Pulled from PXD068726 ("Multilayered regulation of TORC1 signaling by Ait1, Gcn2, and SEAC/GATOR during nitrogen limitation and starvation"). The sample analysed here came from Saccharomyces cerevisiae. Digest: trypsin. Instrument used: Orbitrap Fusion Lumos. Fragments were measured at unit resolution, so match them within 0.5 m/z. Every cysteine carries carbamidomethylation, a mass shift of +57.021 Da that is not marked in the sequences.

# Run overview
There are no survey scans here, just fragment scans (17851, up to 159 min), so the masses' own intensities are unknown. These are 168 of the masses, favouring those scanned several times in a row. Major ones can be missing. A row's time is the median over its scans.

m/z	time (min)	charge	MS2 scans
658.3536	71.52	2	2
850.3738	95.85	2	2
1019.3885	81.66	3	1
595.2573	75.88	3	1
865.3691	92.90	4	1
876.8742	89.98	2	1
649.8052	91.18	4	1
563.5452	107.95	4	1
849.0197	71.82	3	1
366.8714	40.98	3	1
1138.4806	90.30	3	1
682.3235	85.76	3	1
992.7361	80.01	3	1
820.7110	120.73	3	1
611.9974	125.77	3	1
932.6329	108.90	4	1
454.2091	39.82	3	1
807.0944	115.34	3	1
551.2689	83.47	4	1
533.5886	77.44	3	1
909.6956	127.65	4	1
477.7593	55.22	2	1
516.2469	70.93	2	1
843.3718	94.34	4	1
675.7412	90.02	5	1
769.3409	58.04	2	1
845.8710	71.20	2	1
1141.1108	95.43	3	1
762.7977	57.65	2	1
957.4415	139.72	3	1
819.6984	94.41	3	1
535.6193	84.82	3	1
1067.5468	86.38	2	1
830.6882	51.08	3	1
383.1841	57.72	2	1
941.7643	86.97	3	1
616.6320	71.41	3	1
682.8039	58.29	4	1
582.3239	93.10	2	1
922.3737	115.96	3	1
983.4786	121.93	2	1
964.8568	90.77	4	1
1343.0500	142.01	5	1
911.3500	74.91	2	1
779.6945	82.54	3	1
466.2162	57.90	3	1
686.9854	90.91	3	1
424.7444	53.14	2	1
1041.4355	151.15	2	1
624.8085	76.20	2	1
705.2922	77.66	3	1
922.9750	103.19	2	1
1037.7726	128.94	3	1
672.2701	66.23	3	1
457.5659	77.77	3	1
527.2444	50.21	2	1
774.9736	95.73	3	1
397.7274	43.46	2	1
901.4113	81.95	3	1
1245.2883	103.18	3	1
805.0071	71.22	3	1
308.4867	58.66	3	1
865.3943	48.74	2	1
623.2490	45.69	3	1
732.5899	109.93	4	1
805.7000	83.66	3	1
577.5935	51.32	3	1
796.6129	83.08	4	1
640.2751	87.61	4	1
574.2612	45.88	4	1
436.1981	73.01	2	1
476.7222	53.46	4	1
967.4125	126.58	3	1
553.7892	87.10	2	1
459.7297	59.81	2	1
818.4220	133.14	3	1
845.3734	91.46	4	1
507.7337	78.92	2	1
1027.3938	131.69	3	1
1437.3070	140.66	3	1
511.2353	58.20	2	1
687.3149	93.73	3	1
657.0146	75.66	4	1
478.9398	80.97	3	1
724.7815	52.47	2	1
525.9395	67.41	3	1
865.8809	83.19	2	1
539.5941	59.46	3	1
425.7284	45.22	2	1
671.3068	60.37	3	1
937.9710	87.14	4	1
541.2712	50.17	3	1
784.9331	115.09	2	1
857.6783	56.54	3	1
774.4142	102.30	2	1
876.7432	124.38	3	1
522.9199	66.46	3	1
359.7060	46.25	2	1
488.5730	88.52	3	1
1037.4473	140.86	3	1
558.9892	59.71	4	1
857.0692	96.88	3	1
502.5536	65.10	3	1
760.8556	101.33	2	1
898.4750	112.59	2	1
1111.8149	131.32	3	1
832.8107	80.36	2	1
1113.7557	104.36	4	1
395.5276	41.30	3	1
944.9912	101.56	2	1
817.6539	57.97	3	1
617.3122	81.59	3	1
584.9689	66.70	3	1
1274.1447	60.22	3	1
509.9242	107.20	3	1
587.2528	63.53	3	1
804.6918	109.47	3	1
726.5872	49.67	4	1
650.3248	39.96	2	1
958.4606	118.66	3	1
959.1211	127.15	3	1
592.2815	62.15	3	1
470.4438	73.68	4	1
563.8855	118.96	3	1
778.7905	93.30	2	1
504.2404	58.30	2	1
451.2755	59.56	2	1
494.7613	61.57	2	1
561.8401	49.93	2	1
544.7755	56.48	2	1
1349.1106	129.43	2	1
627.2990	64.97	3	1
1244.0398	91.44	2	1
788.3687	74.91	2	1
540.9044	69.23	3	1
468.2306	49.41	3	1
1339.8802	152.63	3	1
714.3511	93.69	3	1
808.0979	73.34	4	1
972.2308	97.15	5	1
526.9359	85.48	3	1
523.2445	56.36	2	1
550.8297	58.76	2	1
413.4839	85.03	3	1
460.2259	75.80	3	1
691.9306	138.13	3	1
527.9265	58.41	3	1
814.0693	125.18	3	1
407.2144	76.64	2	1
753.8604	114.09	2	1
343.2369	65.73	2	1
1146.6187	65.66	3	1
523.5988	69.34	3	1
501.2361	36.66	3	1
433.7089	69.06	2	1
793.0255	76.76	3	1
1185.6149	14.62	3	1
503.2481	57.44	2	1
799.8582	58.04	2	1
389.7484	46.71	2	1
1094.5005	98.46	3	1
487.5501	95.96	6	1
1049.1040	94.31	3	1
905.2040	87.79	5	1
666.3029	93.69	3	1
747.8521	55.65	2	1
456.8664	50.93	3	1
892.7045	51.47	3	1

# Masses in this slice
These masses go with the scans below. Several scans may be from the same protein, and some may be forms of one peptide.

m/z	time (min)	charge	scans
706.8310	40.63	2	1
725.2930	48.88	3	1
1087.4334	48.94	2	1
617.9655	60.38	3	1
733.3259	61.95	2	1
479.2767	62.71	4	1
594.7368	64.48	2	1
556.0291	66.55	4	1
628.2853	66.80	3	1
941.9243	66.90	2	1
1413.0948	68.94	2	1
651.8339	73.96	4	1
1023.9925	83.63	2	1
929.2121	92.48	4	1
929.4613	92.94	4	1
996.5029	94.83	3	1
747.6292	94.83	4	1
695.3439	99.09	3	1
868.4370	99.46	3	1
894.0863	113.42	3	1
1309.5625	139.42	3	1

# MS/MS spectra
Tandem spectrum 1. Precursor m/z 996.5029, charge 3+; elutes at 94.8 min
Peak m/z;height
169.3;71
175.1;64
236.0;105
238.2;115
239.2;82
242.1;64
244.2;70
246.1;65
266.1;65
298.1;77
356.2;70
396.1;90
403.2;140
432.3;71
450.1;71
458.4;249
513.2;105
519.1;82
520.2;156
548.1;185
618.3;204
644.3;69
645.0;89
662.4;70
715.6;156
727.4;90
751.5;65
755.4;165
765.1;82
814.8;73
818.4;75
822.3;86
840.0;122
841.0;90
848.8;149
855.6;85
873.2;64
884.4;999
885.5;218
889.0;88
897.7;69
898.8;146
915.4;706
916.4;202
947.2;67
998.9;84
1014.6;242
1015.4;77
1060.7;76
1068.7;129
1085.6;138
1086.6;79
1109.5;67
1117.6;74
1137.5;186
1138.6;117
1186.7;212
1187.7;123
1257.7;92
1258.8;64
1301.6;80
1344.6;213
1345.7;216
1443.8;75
Best hit: RNEQNLEPSS[+79.9663]PVLVSATAVPAESKPMR
Confidence: 90%
Other possibilities: RNEQNLEPS[+79.9663]SPVLVSATAVPAESKPMR (prob. 10%)
Same sequence; the site is what is uncertain.
Source protein: Probable 26S proteasome subunit YTA6 (YTA6, P40328)
Assigned peaks under the best match: 175.1 -> y(1), 403.2 -> y(3), 266.1 -> y(4)^2, 618.3 -> y(5), 818.4 -> y(7), 915.4 -> y(8), 458.4 -> y(8)^2, 1014.6 -> y(9), 1085.6 -> y(10), 1186.7 -> y(11), 1257.7 -> y(12), 1344.6 -> y(13), 1443.8 -> y(14), 755.4 -> b(6), 884.4 -> b(7), 822.3 -> b(14)^2, 1137.5 -> b(10)-H3PO4, 727.4 -> a(6), 885.5 -> b(7) M+1, 916.4 -> y(8) M+1, 1015.4 -> y(9) M+1, 1086.6 -> y(10) M+1, 1138.6 -> b(10)-H3PO4 M+1, 1187.7 -> y(11) M+1, 1258.8 -> y(12) M+1, 1345.7 -> y(13) M+1

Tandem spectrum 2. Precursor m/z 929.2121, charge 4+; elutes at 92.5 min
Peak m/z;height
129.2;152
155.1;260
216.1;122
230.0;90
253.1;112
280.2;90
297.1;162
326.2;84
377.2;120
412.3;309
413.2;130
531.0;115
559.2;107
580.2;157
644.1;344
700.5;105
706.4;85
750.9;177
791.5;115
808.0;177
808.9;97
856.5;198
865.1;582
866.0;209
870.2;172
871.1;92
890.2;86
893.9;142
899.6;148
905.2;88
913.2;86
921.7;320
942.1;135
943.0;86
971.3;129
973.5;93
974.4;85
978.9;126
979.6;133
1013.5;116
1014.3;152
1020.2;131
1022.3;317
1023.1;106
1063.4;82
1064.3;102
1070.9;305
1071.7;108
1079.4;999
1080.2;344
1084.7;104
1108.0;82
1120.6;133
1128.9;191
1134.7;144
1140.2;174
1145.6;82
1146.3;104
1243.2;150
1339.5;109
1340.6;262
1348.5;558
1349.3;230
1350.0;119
Best hit: S[+79.9663]INDFFSKPNNNVNSNINNTLPNRKPNPPPNR
Confidence: 80%
Other possibilities: SINDFFS[+79.9663]KPNNNVNSNINNTLPNRKPNPPPNR (prob. 20%)
Same sequence; the site is what is uncertain.
Source protein: Assembly-complementing factor 4 (ACF4, P47129)
Assigned peaks under the best match: 580.2 -> y(5), 791.5 -> y(7), 644.1 -> y(11)^2, 700.5 -> y(12)^2, 750.9 -> y(13)^2, 808.0 -> y(14)^2, 865.1 -> y(15)^2, 921.7 -> y(16)^2, 978.9 -> y(17)^2, 1022.3 -> y(18)^2, 1079.4 -> y(19)^2, 1128.9 -> y(20)^2, 1348.5 -> y(24)^2, 942.1 -> y(25)^3, 297.1 -> b(3)-H3PO4, 377.2 -> b(3)-H2O, 412.3 -> b(4)-H3PO4, 706.4 -> b(6)-H3PO4, 253.1 -> a(2), 559.2 -> b(5)-H3PO4 or b(9)^2

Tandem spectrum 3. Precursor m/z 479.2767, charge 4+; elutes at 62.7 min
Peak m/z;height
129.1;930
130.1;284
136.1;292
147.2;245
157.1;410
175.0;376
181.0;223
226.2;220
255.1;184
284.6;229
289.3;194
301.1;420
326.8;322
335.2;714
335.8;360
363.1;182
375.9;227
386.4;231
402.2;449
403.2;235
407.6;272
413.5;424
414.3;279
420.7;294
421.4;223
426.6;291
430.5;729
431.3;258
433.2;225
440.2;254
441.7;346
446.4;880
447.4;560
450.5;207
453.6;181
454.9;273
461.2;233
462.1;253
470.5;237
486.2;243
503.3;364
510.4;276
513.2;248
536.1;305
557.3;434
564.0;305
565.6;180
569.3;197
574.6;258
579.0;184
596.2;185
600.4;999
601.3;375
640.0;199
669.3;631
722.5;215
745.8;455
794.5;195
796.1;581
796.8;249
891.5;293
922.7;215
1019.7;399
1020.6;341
Best hit: KPTVNRPIIKS[+79.9663]PTLNR
Confidence: 99%
Other possibilities: nothing close
Source protein: Probable 26S proteasome subunit YTA6 (YTA6, P40328)
Assigned peaks: 175.0 -> y(1), 289.3 -> y(2), 402.2 -> y(3), 503.3 -> y(4), 600.4 -> y(5), 794.5 -> y(13)^2, 564.0 -> y(14)^3, 596.2 -> y(15)^3, 226.2 -> b(2), 1019.7 -> b(9), 510.4 -> b(9)^2, 574.6 -> b(10)^2, 157.1 -> y(1)-H2O, 669.3 -> y(6)-H3PO4, 796.1 -> y(14)-H3PO4^2, 454.9 -> parent-H3PO4^4, 601.3 -> y(5) M+1

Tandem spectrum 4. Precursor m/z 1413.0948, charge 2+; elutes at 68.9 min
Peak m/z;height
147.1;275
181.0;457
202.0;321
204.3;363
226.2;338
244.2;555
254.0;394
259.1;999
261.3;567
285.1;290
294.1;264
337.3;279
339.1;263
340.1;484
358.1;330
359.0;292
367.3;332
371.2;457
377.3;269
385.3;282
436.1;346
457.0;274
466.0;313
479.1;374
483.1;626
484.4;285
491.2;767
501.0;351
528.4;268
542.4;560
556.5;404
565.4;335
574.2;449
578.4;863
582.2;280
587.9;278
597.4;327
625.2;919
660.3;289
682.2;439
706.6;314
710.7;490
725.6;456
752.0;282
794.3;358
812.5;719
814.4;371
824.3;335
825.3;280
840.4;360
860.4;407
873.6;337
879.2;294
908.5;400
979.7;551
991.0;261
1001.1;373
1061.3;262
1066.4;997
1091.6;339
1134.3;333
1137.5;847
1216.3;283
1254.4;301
Best hit: SNGVQDDGGDNDNDATIASANSESTENK
Confidence: 90%
Other possibilities: nothing close
Source protein: Chromatin structure-remodeling complex protein RSC58 (RSC58, Q07979)
Assigned peaks: 147.1 -> y(1), 261.3 -> y(2), 491.2 -> y(4), 578.4 -> y(5), 794.3 -> y(7), 908.5 -> y(8), 979.7 -> y(9), 1066.4 -> y(10), 1137.5 -> y(11), 202.0 -> b(2), 259.1 -> b(3), 358.1 -> b(4), 340.1 -> b(4)-H2O

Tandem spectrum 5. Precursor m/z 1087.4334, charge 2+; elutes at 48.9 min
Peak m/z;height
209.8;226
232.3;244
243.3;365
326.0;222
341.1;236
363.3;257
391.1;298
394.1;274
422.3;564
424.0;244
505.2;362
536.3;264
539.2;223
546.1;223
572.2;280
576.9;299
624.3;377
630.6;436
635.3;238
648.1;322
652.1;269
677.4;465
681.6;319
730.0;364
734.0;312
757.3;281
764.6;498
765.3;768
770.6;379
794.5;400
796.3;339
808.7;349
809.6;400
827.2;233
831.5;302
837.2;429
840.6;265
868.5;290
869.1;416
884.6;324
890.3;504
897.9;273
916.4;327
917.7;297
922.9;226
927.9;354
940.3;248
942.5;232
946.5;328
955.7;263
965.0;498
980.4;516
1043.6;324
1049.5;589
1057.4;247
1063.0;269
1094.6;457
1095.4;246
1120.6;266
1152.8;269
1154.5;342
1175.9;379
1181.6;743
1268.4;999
Best hit: FDNQADNTSSNNTNDNSCR
Confidence: 90%
Other possibilities: nothing close
Source protein: Osmolarity two-component system protein SSK1 (SSK1, Q07084)
Assigned peaks: 422.3 -> y(3), 536.3 -> y(4), 765.3 -> y(6), 980.4 -> y(8), 1094.6 -> y(9), 1181.6 -> y(10), 1268.4 -> y(11), 505.2 -> b(4)

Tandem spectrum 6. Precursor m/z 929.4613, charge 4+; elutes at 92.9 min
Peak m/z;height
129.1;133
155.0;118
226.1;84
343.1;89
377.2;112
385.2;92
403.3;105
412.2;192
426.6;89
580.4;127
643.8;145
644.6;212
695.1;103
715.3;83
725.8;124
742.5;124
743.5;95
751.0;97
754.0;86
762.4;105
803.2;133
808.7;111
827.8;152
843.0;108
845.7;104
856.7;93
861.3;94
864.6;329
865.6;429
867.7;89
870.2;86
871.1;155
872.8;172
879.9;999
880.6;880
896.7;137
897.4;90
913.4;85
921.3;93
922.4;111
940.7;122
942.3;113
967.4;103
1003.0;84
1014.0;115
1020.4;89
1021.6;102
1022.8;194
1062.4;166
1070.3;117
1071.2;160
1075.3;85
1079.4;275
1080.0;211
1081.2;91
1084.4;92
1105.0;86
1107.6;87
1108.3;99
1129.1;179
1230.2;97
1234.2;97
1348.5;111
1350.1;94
Best hit: SINDFFS[+79.9663]KPNNNVNSNINN[+0.9840]TLPNRKPNPPPNR
Confidence: 25%
Other possibilities: SINDFFS[+79.9663]KPNNNVNSNINNTLPNRKPN[+0.9840]PPPNR (prob. 10%); S[+79.9663]INDFFSKPNNNVNSNINNTLPNRKPNPPPNR with an M+1 precursor (prob. 10%); SINDFFS[+79.9663]KPNNNVNSNINNTLPN[+0.9840]RKPNPPPNR (prob. 5%); another sequence or form (prob. 50%)
Source protein: Assembly-complementing factor 4 (ACF4, P47129), if the peptide is right
Assigned peaks under the best match: 580.4 -> y(5), 643.8 -> y(11)^2, 751.0 -> y(13)^2, 808.7 -> y(14)^2, 865.6 -> y(15)^2, 922.4 -> y(16)^2, 1022.8 -> y(18)^2, 1080.0 -> y(19)^2, 1129.1 -> y(20)^2, 942.3 -> y(25)^3, 879.9 -> b(15)^2, 1108.3 -> b(19)^2, 412.2 -> b(4)-H2O

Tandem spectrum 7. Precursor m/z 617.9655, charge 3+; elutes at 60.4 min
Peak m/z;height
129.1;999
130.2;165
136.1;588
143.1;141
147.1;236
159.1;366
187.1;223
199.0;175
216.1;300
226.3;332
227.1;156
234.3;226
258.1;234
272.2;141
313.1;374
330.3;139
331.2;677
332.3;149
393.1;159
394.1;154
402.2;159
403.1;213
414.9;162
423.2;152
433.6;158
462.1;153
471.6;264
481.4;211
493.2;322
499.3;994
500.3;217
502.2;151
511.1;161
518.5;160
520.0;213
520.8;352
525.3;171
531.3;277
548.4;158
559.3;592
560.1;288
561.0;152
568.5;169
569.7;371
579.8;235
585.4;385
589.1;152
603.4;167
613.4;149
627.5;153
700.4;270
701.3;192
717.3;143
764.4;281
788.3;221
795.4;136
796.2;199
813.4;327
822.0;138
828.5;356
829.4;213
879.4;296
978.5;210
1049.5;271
Best hit: YNSHES[+79.9663]ILSNKPAPSK
Confidence: 70%
Other possibilities: YNS[+79.9663]HESILSNKPAPSK (prob. 20%); YNSHESILS[+79.9663]NKPAPSK (prob. 10%)
Same sequence; the site is what is uncertain.
Source protein: vacuole-related protein 17 (VAC17, P25591)
Assigned peaks under the best match: 147.1 -> y(1), 234.3 -> y(2), 331.2 -> y(3), 402.2 -> y(4), 499.3 -> y(5), 627.5 -> y(6), 828.5 -> y(8), 414.9 -> y(8)^2, 471.6 -> y(9)^2, 788.3 -> y(14)^2, 502.2 -> b(4), 129.1 -> y(1)-H2O, 481.4 -> y(5)-H2O, 796.2 -> y(15)-H3PO4^2, 700.4 -> b(6)-H3PO4, 813.4 -> b(7)-H3PO4, 613.4 -> b(10)^2 or b(5)-H2O, 585.4 -> parent-H3PO4^3, 136.1 -> immonium Y, 500.3 -> y(5) M+1, 829.4 -> y(8) M+1

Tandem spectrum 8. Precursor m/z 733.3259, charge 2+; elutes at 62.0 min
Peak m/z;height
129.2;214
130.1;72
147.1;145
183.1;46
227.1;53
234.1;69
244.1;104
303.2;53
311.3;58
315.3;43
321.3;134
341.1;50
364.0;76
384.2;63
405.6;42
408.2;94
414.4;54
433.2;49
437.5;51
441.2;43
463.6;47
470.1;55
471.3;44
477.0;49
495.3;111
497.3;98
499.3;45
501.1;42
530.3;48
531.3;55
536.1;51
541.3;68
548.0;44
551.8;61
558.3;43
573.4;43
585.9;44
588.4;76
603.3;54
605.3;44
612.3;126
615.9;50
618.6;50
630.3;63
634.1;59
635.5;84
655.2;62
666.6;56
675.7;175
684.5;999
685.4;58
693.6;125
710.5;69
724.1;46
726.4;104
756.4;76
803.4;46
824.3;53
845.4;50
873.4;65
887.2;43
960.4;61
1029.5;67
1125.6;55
Best hit: SRAS[+79.9663]LDNFSSSSK
Confidence: 98%
Other possibilities: nothing close
Source protein: Probable 26S proteasome subunit YTA6 (YTA6, P40328)
Assigned peaks: 147.1 -> y(1), 234.1 -> y(2), 321.3 -> y(3), 408.2 -> y(4), 495.3 -> y(5), 756.4 -> y(7), 244.1 -> b(2), 315.3 -> b(3), 824.3 -> b(7), 129.2 -> y(1)-H2O, 303.2 -> y(3)-H2O, 227.1 -> b(2)-NH3, 384.2 -> b(4)-H3PO4, 497.3 -> b(5)-H3PO4, 612.3 -> b(6)-H3PO4, 726.4 -> b(7)-H3PO4, 873.4 -> b(8)-H3PO4, 960.4 -> b(9)-H3PO4, 684.5 -> parent-H3PO4^2

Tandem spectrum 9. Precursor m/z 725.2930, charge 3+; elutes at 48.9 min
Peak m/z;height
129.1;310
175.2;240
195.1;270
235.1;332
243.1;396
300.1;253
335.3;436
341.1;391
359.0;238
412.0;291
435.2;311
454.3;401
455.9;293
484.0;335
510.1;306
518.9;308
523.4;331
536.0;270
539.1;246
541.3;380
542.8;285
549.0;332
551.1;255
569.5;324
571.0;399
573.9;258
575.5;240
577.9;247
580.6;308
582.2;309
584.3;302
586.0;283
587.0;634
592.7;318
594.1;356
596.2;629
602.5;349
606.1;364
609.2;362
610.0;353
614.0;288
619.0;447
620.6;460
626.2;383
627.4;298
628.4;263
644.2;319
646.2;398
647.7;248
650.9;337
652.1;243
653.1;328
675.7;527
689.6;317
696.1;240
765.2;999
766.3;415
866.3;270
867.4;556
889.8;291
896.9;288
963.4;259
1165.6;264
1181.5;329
Same neutral mass as scan 5, at another charge and at about the same time. Recurring here: scan 5's y(4), y(6) and y(10).
Best hit: FDNQADNTSSNNTNDNSCR
Confidence: 90%
Other possibilities: nothing close
Source protein: Osmolarity two-component system protein SSK1 (SSK1, Q07084)
Assigned peaks: 175.2 -> y(1), 335.3 -> y(2), 536.0 -> y(4), 765.2 -> y(6), 866.3 -> y(7), 1181.5 -> y(10), 963.4 -> y(8)-NH3, 359.0 -> b(3)-H2O, 235.1 -> a(2), 766.3 -> y(6) M+1

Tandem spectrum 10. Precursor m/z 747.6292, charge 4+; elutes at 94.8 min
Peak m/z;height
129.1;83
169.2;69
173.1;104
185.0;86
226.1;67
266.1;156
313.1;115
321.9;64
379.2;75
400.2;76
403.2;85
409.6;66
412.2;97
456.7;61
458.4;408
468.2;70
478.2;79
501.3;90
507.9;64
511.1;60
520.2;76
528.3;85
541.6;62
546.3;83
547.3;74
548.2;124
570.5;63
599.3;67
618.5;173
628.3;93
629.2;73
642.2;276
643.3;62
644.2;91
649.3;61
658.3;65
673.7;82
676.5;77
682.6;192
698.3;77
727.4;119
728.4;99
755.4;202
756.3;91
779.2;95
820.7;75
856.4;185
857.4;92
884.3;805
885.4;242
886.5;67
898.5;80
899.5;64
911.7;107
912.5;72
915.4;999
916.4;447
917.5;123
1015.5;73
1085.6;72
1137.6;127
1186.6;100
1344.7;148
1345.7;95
The same neutral mass as scan 1, at another charge and at about the same time. Recurring here: scan 1's b(6), b(7), y(3), y(4)^2, y(8), y(8)^2, y(11) and y(13).
Best hit: RNEQNLEPSS[+79.9663]PVLVSATAVPAESKPMR
Confidence: 75%
Other possibilities: RNEQNLEPS[+79.9663]SPVLVSATAVPAESKPMR (prob. 20%)
Same sequence; the site is what is uncertain.
Source protein: Probable 26S proteasome subunit YTA6 (YTA6, P40328)
Assigned peaks under the best match: 403.2 -> y(3), 266.1 -> y(4)^2, 409.6 -> y(7)^2, 915.4 -> y(8), 458.4 -> y(8)^2, 507.9 -> y(9)^2, 1186.6 -> y(11), 1344.7 -> y(13), 779.2 -> y(15)^2, 400.2 -> b(3), 528.3 -> b(4), 642.2 -> b(5), 321.9 -> b(5)^2, 755.4 -> b(6), 884.3 -> b(7), 898.5 -> y(8)-NH3, 911.7 -> y(18)-H3PO4^2, 129.1 -> a(1), 727.4 -> a(6), 856.4 -> a(7), 618.5 -> b(10)^2 or y(5), 643.3 -> b(5) M+1, 756.3 -> b(6) M+1, 885.4 -> b(7) M+1, 916.4 -> y(8) M+1, 1345.7 -> y(13) M+1

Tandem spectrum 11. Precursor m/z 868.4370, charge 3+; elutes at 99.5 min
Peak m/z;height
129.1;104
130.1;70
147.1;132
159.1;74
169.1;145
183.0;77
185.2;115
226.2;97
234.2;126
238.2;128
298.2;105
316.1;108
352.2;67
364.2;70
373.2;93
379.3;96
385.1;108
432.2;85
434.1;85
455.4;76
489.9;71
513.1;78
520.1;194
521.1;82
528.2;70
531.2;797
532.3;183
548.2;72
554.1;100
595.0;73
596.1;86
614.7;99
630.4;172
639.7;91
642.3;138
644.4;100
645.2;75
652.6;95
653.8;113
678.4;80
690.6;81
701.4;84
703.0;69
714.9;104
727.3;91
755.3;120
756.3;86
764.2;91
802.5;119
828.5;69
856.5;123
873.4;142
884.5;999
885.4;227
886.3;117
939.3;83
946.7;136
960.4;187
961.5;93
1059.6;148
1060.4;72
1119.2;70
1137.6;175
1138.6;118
Against scan 1, the neutral mass is about 384.20 Da lighter. Recurring here: that scan's b(6) and b(7). Shifted by that mass: scan 1's y(5) to 234.2 (y(2) here), y(7) to 434.1 (y(4) here), y(8) to 531.2 (y(5) here), y(9) to 630.4 (y(6) here), y(10) to 701.4 (y(7) here).
Best hit: RNEQNLEPSS[+79.9663]PVLVSATAVPAESK
Confidence: 80%
Other possibilities: RNEQNLEPS[+79.9663]SPVLVSATAVPAESK (prob. 20%)
Same sequence; the site is what is uncertain.
Source protein: Probable 26S proteasome subunit YTA6 (YTA6, P40328)
Assigned peaks under the best match: 147.1 -> y(1), 234.2 -> y(2), 434.1 -> y(4), 531.2 -> y(5), 630.4 -> y(6), 701.4 -> y(7), 802.5 -> y(8), 873.4 -> y(9), 960.4 -> y(10), 1059.6 -> y(11), 528.2 -> b(4), 642.3 -> b(5), 755.3 -> b(6), 884.5 -> b(7), 1137.6 -> b(10)-H3PO4, 727.3 -> a(6), 129.1 -> a(1) or y(1)-H2O, 856.5 -> y(9)-NH3 or a(7), 532.3 -> y(5) M+1, 885.4 -> b(7) M+1, 961.5 -> y(10) M+1, 1138.6 -> b(10)-H3PO4 M+1

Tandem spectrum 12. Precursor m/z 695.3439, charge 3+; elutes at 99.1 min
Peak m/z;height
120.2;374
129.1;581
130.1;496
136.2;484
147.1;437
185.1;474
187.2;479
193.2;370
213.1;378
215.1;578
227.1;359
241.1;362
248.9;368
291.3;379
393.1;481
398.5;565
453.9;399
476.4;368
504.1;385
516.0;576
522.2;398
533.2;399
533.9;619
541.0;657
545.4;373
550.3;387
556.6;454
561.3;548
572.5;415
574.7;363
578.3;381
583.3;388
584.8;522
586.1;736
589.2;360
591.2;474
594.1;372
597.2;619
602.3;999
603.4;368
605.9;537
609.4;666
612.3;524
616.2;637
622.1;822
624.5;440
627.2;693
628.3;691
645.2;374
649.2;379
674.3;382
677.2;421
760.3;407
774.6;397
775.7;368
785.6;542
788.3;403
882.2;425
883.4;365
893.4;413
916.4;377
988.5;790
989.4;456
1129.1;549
Best hit: RIQQTFVDVNNS[+79.9663]PNMLK
Confidence: 99%
Other possibilities: nothing close
Source protein: Assembly-complementing factor 4 (ACF4, P47129)
Assigned peaks: 147.1 -> y(1), 602.3 -> y(5), 988.5 -> b(8), 129.1 -> a(1) or y(1)-H2O, 120.2 -> immonium F, 603.4 -> y(5) M+1, 989.4 -> b(8) M+1

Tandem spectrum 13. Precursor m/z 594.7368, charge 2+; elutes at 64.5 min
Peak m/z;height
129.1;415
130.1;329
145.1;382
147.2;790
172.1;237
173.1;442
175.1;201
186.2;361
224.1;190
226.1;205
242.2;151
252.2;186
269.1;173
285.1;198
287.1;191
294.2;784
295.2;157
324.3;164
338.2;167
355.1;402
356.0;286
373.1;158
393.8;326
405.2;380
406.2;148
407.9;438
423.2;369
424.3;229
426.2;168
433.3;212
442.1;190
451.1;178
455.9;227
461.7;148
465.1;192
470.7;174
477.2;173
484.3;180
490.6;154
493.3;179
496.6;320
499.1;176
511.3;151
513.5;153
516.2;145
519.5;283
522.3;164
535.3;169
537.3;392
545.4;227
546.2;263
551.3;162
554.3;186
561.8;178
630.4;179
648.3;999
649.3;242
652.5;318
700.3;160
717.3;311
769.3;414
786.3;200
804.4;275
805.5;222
Best hit: DGNSS[+79.9663]PQEFK
Confidence: 75%
Other possibilities: DGNS[+79.9663]SPQEFK (prob. 20%)
Same sequence; the site is what is uncertain.
Source protein: Osmolarity two-component system protein SSK1 (SSK1, Q07084)
Assigned peaks under the best match: 147.2 -> y(1), 294.2 -> y(2), 423.2 -> y(3), 551.3 -> y(4), 648.3 -> y(5), 537.3 -> y(9)^2, 173.1 -> b(2), 287.1 -> b(3), 129.1 -> y(1)-H2O, 717.3 -> y(6)-H3PO4, 804.4 -> y(7)-H3PO4, 269.1 -> b(3)-H2O, 145.1 -> a(2), 649.3 -> y(5) M+1

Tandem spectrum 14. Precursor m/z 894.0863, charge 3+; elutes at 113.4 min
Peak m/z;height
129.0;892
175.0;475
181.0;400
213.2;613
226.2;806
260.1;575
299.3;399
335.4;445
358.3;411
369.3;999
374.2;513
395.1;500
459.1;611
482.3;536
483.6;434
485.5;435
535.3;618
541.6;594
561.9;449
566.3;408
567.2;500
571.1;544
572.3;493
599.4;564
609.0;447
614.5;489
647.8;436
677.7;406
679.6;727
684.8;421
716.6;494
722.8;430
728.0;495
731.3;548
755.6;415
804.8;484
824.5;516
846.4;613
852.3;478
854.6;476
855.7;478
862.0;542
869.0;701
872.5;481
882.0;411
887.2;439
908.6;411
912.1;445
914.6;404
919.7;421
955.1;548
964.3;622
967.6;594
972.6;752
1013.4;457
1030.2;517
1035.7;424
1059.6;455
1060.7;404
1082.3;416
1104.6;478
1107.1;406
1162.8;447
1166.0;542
Best hit: MQNIAPSRSS[+79.9663]EST[+79.9663]PTSGPPLLPPR
Confidence: 10%
Other possibilities: MQNIAPSRS[+79.9663]SEST[+79.9663]PTSGPPLLPPR (prob. 10%); MQNIAPS[+79.9663]RSSEST[+79.9663]PTSGPPLLPPR (prob. 10%); MQNIAPSRSSES[+79.9663]T[+79.9663]PTSGPPLLPPR (prob. 10%); another sequence or form (prob. 60%)
Same sequence; the site is what is uncertain.
Source protein: Assembly-complementing factor 4 (ACF4, P47129), if the peptide is right
Assigned peaks under the best match: 175.0 -> y(1), 369.3 -> y(3), 482.3 -> y(4), 846.4 -> y(8), 1013.4 -> y(18)^2, 260.1 -> b(2), 374.2 -> b(3), 684.8 -> b(12)^2, 869.0 -> b(16)-H3PO4^2

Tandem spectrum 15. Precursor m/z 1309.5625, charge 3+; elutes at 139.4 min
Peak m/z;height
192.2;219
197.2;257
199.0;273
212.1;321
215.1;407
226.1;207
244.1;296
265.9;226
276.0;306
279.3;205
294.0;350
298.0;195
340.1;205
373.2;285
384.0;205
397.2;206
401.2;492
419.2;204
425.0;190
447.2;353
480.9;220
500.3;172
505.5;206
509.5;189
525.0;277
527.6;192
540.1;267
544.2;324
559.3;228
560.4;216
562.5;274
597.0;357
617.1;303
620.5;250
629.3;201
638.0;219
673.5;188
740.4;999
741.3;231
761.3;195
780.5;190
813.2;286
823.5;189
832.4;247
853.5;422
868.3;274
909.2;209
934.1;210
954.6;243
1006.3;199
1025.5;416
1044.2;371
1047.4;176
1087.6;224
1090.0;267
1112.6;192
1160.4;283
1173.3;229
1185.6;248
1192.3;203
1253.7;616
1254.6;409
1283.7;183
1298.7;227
Best hit: ENLGYEY[+79.9663]DEVRSEDEDDEEFEPMGDIPVHLFK with an M+1 precursor
Confidence: 50%
Other possibilities: ENLGYEYDEVRS[+79.9663]EDEDDEEFEPMGDIPVHLFK with an M+1 precursor (prob. 35%); ENLGY[+79.9663]EYDEVRSEDEDDEEFEPMGDIPVHLFK with an M+1 precursor (prob. 5%)
Same sequence; the site is what is uncertain.
Source protein: Assembly-complementing factor 4 (ACF4, P47129)
Assigned peaks under the best match: 294.0 -> y(2), 544.2 -> y(4), 740.4 -> y(6), 853.5 -> y(7), 1025.5 -> y(9), 1253.7 -> y(11), 673.5 -> y(17)^3, 244.1 -> b(2), 226.1 -> b(2)-H2O, 340.1 -> b(3)-NH3, 397.2 -> b(4)-NH3, 741.3 -> y(6) M+1, 1254.6 -> y(11) M+1

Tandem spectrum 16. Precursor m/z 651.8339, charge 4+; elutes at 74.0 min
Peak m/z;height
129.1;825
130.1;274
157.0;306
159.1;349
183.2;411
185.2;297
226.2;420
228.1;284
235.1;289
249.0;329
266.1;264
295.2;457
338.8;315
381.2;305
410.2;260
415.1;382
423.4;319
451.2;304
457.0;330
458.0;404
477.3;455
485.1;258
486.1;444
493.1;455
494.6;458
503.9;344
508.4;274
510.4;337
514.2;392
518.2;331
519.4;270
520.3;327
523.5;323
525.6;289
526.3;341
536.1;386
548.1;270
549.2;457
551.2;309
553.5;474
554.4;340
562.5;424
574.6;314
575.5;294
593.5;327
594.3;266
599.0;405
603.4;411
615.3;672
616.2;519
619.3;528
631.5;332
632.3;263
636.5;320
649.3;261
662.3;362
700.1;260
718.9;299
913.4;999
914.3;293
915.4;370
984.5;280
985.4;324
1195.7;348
Best hit: M[+15.9949]TDSVLVKS[+79.9663]PQKPIAPSNPHSFK
Confidence: 80%
Other possibilities: M[+15.9949]TDS[+79.9663]VLVKSPQKPIAPSNPHSFK (prob. 5%)
Same sequence; the site is what is uncertain.
Source protein: Osmolarity two-component system protein SSK1 (SSK1, Q07084)
Assigned peaks under the best match: 381.2 -> y(3), 518.2 -> y(4), 615.3 -> y(5), 913.4 -> y(8), 984.5 -> y(9), 662.3 -> y(12)^2, 718.9 -> y(19)^3, 249.0 -> b(2), 451.2 -> b(4), 129.1 -> y(1)-H2O, 508.4 -> b(14)-H3PO4^3, 914.3 -> y(8) M+1

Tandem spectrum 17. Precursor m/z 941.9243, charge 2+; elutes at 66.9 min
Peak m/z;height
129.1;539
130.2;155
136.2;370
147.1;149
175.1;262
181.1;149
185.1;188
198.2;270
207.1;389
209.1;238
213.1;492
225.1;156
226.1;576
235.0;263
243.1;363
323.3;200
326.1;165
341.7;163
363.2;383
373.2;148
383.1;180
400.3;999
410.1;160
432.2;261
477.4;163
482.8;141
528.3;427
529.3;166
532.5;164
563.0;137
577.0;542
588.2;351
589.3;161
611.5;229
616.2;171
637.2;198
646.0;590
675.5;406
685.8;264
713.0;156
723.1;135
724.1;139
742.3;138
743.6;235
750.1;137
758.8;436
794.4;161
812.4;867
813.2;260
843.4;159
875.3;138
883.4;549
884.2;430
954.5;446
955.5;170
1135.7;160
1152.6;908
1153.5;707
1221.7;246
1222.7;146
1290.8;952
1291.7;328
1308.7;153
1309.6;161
Best hit: YAQNSS[+79.9663]PTAAHFQPQR
Confidence: 95%
Other possibilities: nothing close
Source protein: Serine/threonine-protein kinase CLA4 (CLA4, P48562)
Assigned peaks: 175.1 -> y(1), 400.3 -> y(3), 528.3 -> y(4), 675.5 -> y(5), 812.4 -> y(6), 883.4 -> y(7), 954.5 -> y(8), 1152.6 -> y(10), 577.0 -> y(10)^2, 235.0 -> b(2), 363.2 -> b(3), 383.1 -> y(3)-NH3, 794.4 -> y(6)-H2O, 1221.7 -> y(11)-H3PO4, 611.5 -> y(11)-H3PO4^2, 1308.7 -> y(12)-H3PO4, 207.1 -> a(2), 742.3 -> b(13)^2 or b(14)-H3PO4^2, 529.3 -> y(4) M+1, 813.2 -> y(6) M+1, 955.5 -> y(8) M+1, 1153.5 -> y(10) M+1, 1222.7 -> y(11)-H3PO4 M+1

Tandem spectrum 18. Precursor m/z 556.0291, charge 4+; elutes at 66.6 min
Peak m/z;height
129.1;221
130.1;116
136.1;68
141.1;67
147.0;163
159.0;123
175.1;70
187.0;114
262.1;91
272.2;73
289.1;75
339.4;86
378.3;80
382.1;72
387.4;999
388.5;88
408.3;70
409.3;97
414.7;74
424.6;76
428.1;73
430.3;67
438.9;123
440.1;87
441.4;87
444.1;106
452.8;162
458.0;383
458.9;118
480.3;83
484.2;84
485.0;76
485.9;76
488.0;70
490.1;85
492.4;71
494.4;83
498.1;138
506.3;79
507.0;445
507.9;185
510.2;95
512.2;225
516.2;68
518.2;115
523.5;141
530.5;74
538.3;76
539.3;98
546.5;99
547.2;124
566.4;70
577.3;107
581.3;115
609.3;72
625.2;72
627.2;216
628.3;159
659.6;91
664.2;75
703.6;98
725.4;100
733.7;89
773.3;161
Best hit: GEEHKPLLDASGVDPREEDK
Confidence: 99%
Other possibilities: nothing close
Source protein: Cell division control protein 48 (CDC48, P25694)
Assigned peaks: 147.0 -> y(1), 262.1 -> y(2), 494.4 -> y(8)^2, 566.4 -> y(10)^2, 659.6 -> y(12)^2, 187.0 -> b(2), 581.3 -> b(5), 452.8 -> b(8)^2, 159.0 -> a(2)

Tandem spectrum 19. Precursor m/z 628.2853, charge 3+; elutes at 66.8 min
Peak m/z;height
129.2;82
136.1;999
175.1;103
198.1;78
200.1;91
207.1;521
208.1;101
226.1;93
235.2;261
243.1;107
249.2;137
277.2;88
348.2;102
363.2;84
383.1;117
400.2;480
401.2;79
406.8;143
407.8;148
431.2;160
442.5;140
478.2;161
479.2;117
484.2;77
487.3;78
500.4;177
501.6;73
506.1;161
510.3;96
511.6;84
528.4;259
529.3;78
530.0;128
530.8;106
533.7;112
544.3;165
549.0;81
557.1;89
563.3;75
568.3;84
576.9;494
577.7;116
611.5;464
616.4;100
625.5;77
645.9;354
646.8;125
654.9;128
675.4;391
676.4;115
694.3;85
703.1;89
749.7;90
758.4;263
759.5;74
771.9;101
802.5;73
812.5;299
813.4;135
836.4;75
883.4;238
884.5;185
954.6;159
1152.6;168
The same neutral mass as scan 17, in a different charge state and at about the same time. The peaks in common include scan 17's y(3), y(4), y(5), y(6), y(7), y(8), y(10) and y(10)^2.
Best hit: YAQNSS[+79.9663]PTAAHFQPQR
Confidence: 90%
Other possibilities: YAQNS[+79.9663]SPTAAHFQPQR (prob. 5%)
Same sequence; the site is what is uncertain.
Source protein: Serine/threonine-protein kinase CLA4 (CLA4, P48562)
Assigned peaks under the best match: 175.1 -> y(1), 400.2 -> y(3), 528.4 -> y(4), 675.4 -> y(5), 812.5 -> y(6), 406.8 -> y(6)^2, 883.4 -> y(7), 442.5 -> y(7)^2, 954.6 -> y(8), 1152.6 -> y(10), 576.9 -> y(10)^2, 235.2 -> b(2), 363.2 -> b(3), 611.5 -> y(11)-H3PO4^2, 654.9 -> y(12)-H3PO4^2, 487.3 -> b(10)-H3PO4^2, 207.1 -> a(2), 136.1 -> immonium Y, 401.2 -> y(3) M+1, 529.3 -> y(4) M+1, 676.4 -> y(5) M+1, 813.4 -> y(6) M+1

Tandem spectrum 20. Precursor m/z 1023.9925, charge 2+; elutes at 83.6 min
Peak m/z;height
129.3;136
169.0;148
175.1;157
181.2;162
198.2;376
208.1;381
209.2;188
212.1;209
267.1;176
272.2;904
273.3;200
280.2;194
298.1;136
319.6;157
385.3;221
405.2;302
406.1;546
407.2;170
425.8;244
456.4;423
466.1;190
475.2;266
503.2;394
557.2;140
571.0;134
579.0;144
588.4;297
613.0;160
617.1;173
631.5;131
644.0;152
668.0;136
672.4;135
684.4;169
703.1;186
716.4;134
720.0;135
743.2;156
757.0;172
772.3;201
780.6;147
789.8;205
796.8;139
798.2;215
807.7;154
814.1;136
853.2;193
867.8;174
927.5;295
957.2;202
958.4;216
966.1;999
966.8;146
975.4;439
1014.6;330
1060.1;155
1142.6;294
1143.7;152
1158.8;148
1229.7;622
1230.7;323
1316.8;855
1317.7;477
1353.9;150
Best hit: QPQS[+79.9663]PLSSQSTQNQAIPR
Confidence: 99%
Other possibilities: nothing close
Source protein: Serine/threonine-protein kinase CLA4 (CLA4, P48562)
Assigned peaks: 175.1 -> y(1), 272.2 -> y(2), 385.3 -> y(3), 456.4 -> y(4), 927.5 -> y(8), 1014.6 -> y(9), 1142.6 -> y(10), 1229.7 -> y(11), 1316.8 -> y(12), 208.1 -> b(2)-H2O, 503.2 -> b(4)-H2O, 198.2 -> a(2), 975.4 -> parent-H3PO4^2, 1143.7 -> y(10) M+1, 1230.7 -> y(11) M+1, 1317.7 -> y(12) M+1

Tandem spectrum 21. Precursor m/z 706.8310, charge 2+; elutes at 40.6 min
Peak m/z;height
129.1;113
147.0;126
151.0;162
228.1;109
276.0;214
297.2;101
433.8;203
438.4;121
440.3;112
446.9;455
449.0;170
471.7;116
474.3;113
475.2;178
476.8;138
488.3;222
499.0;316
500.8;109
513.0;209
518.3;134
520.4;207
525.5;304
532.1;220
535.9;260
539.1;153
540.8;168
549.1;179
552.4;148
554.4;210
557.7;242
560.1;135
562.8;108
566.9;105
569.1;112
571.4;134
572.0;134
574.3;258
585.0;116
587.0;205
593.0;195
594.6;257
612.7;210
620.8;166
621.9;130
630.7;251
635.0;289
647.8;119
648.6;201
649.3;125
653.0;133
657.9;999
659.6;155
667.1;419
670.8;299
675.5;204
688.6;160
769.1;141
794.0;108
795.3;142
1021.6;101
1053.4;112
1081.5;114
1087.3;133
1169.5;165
Best hit: RAS[+79.9663]QELKDEEK
Confidence: 98%
Other possibilities: nothing close
Source protein: Osmolarity two-component system protein SSK1 (SSK1, Q07084)
Assigned peaks: 520.4 -> y(4), 648.6 -> y(5), 228.1 -> b(2), 554.4 -> b(5)-H3PO4, 657.9 -> parent-H3PO4^2

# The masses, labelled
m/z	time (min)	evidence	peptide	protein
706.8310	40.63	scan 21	RAS[+79.9663]QELKDEEK	SSK1
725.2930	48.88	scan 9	FDNQADNTSSNNTNDNSCR	SSK1
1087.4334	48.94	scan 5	FDNQADNTSSNNTNDNSCR	SSK1
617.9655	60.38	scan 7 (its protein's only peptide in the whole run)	YNSHES[+79.9663]ILSNKPAPSK (site uncertain)	VAC17 (rests on one peptide)
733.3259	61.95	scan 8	SRAS[+79.9663]LDNFSSSSK	YTA6
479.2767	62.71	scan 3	KPTVNRPIIKS[+79.9663]PTLNR	YTA6
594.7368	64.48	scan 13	DGNSS[+79.9663]PQEFK (site uncertain)	SSK1
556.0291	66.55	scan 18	GEEHKPLLDASGVDPREEDK	CDC48
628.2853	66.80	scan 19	YAQNSS[+79.9663]PTAAHFQPQR (site uncertain)	CLA4
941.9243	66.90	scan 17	YAQNSS[+79.9663]PTAAHFQPQR	CLA4
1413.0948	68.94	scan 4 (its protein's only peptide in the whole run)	SNGVQDDGGDNDNDATIASANSESTENK	RSC58 (rests on one peptide)
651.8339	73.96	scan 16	M[+15.9949]TDSVLVKS[+79.9663]PQKPIAPSNPHSFK (site uncertain)	SSK1
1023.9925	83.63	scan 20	QPQS[+79.9663]PLSSQSTQNQAIPR	CLA4
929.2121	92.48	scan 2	S[+79.9663]INDFFSKPNNNVNSNINNTLPNRKPNPPPNR (site uncertain)	ACF4
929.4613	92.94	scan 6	SINDFFS[+79.9663]KPNNNVNSNINN[+0.9840]TLPNRKPNPPPNR (only a guess)	ACF4, if the peptide is right
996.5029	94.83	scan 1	RNEQNLEPSS[+79.9663]PVLVSATAVPAESKPMR (site uncertain)	YTA6
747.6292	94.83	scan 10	RNEQNLEPSS[+79.9663]PVLVSATAVPAESKPMR (site uncertain)	YTA6
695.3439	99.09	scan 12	RIQQTFVDVNNS[+79.9663]PNMLK	ACF4
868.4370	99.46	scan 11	RNEQNLEPSS[+79.9663]PVLVSATAVPAESK (site uncertain)	YTA6
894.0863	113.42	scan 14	MQNIAPSRSS[+79.9663]EST[+79.9663]PTSGPPLLPPR (only a guess)	ACF4, if the peptide is right
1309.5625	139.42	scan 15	ENLGYEY[+79.9663]DEVRSEDEDDEEFEPMGDIPVHLFK with an M+1 precursor (site uncertain)	ACF4

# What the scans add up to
- Scans 1, 3, 8, 10 and 11: 4 peptides of Probable 26S proteasome subunit YTA6 (YTA6, P40328). These scans cover residues 252-264, 350-365 and 393-419 of its 754 residues.
- Scans 2, 12 and 15: 3 peptides of Assembly-complementing factor 4 (ACF4, P47129). These scans cover residues 145-161, 165-196 and 277-308 of its 309 residues. Scans 6 and 14 may belong here too.
- Scans 5, 9, 13, 16 and 21: 4 peptides of Osmolarity two-component system protein SSK1 (SSK1, Q07084). These scans cover residues 69-87, 347-356, 366-376 and 665-687 of its 712 residues.
- Scans 17, 19 and 20: 2 peptides of Serine/threonine-protein kinase CLA4 (CLA4, P48562). These scans cover residues 422-455 of its 842 residues.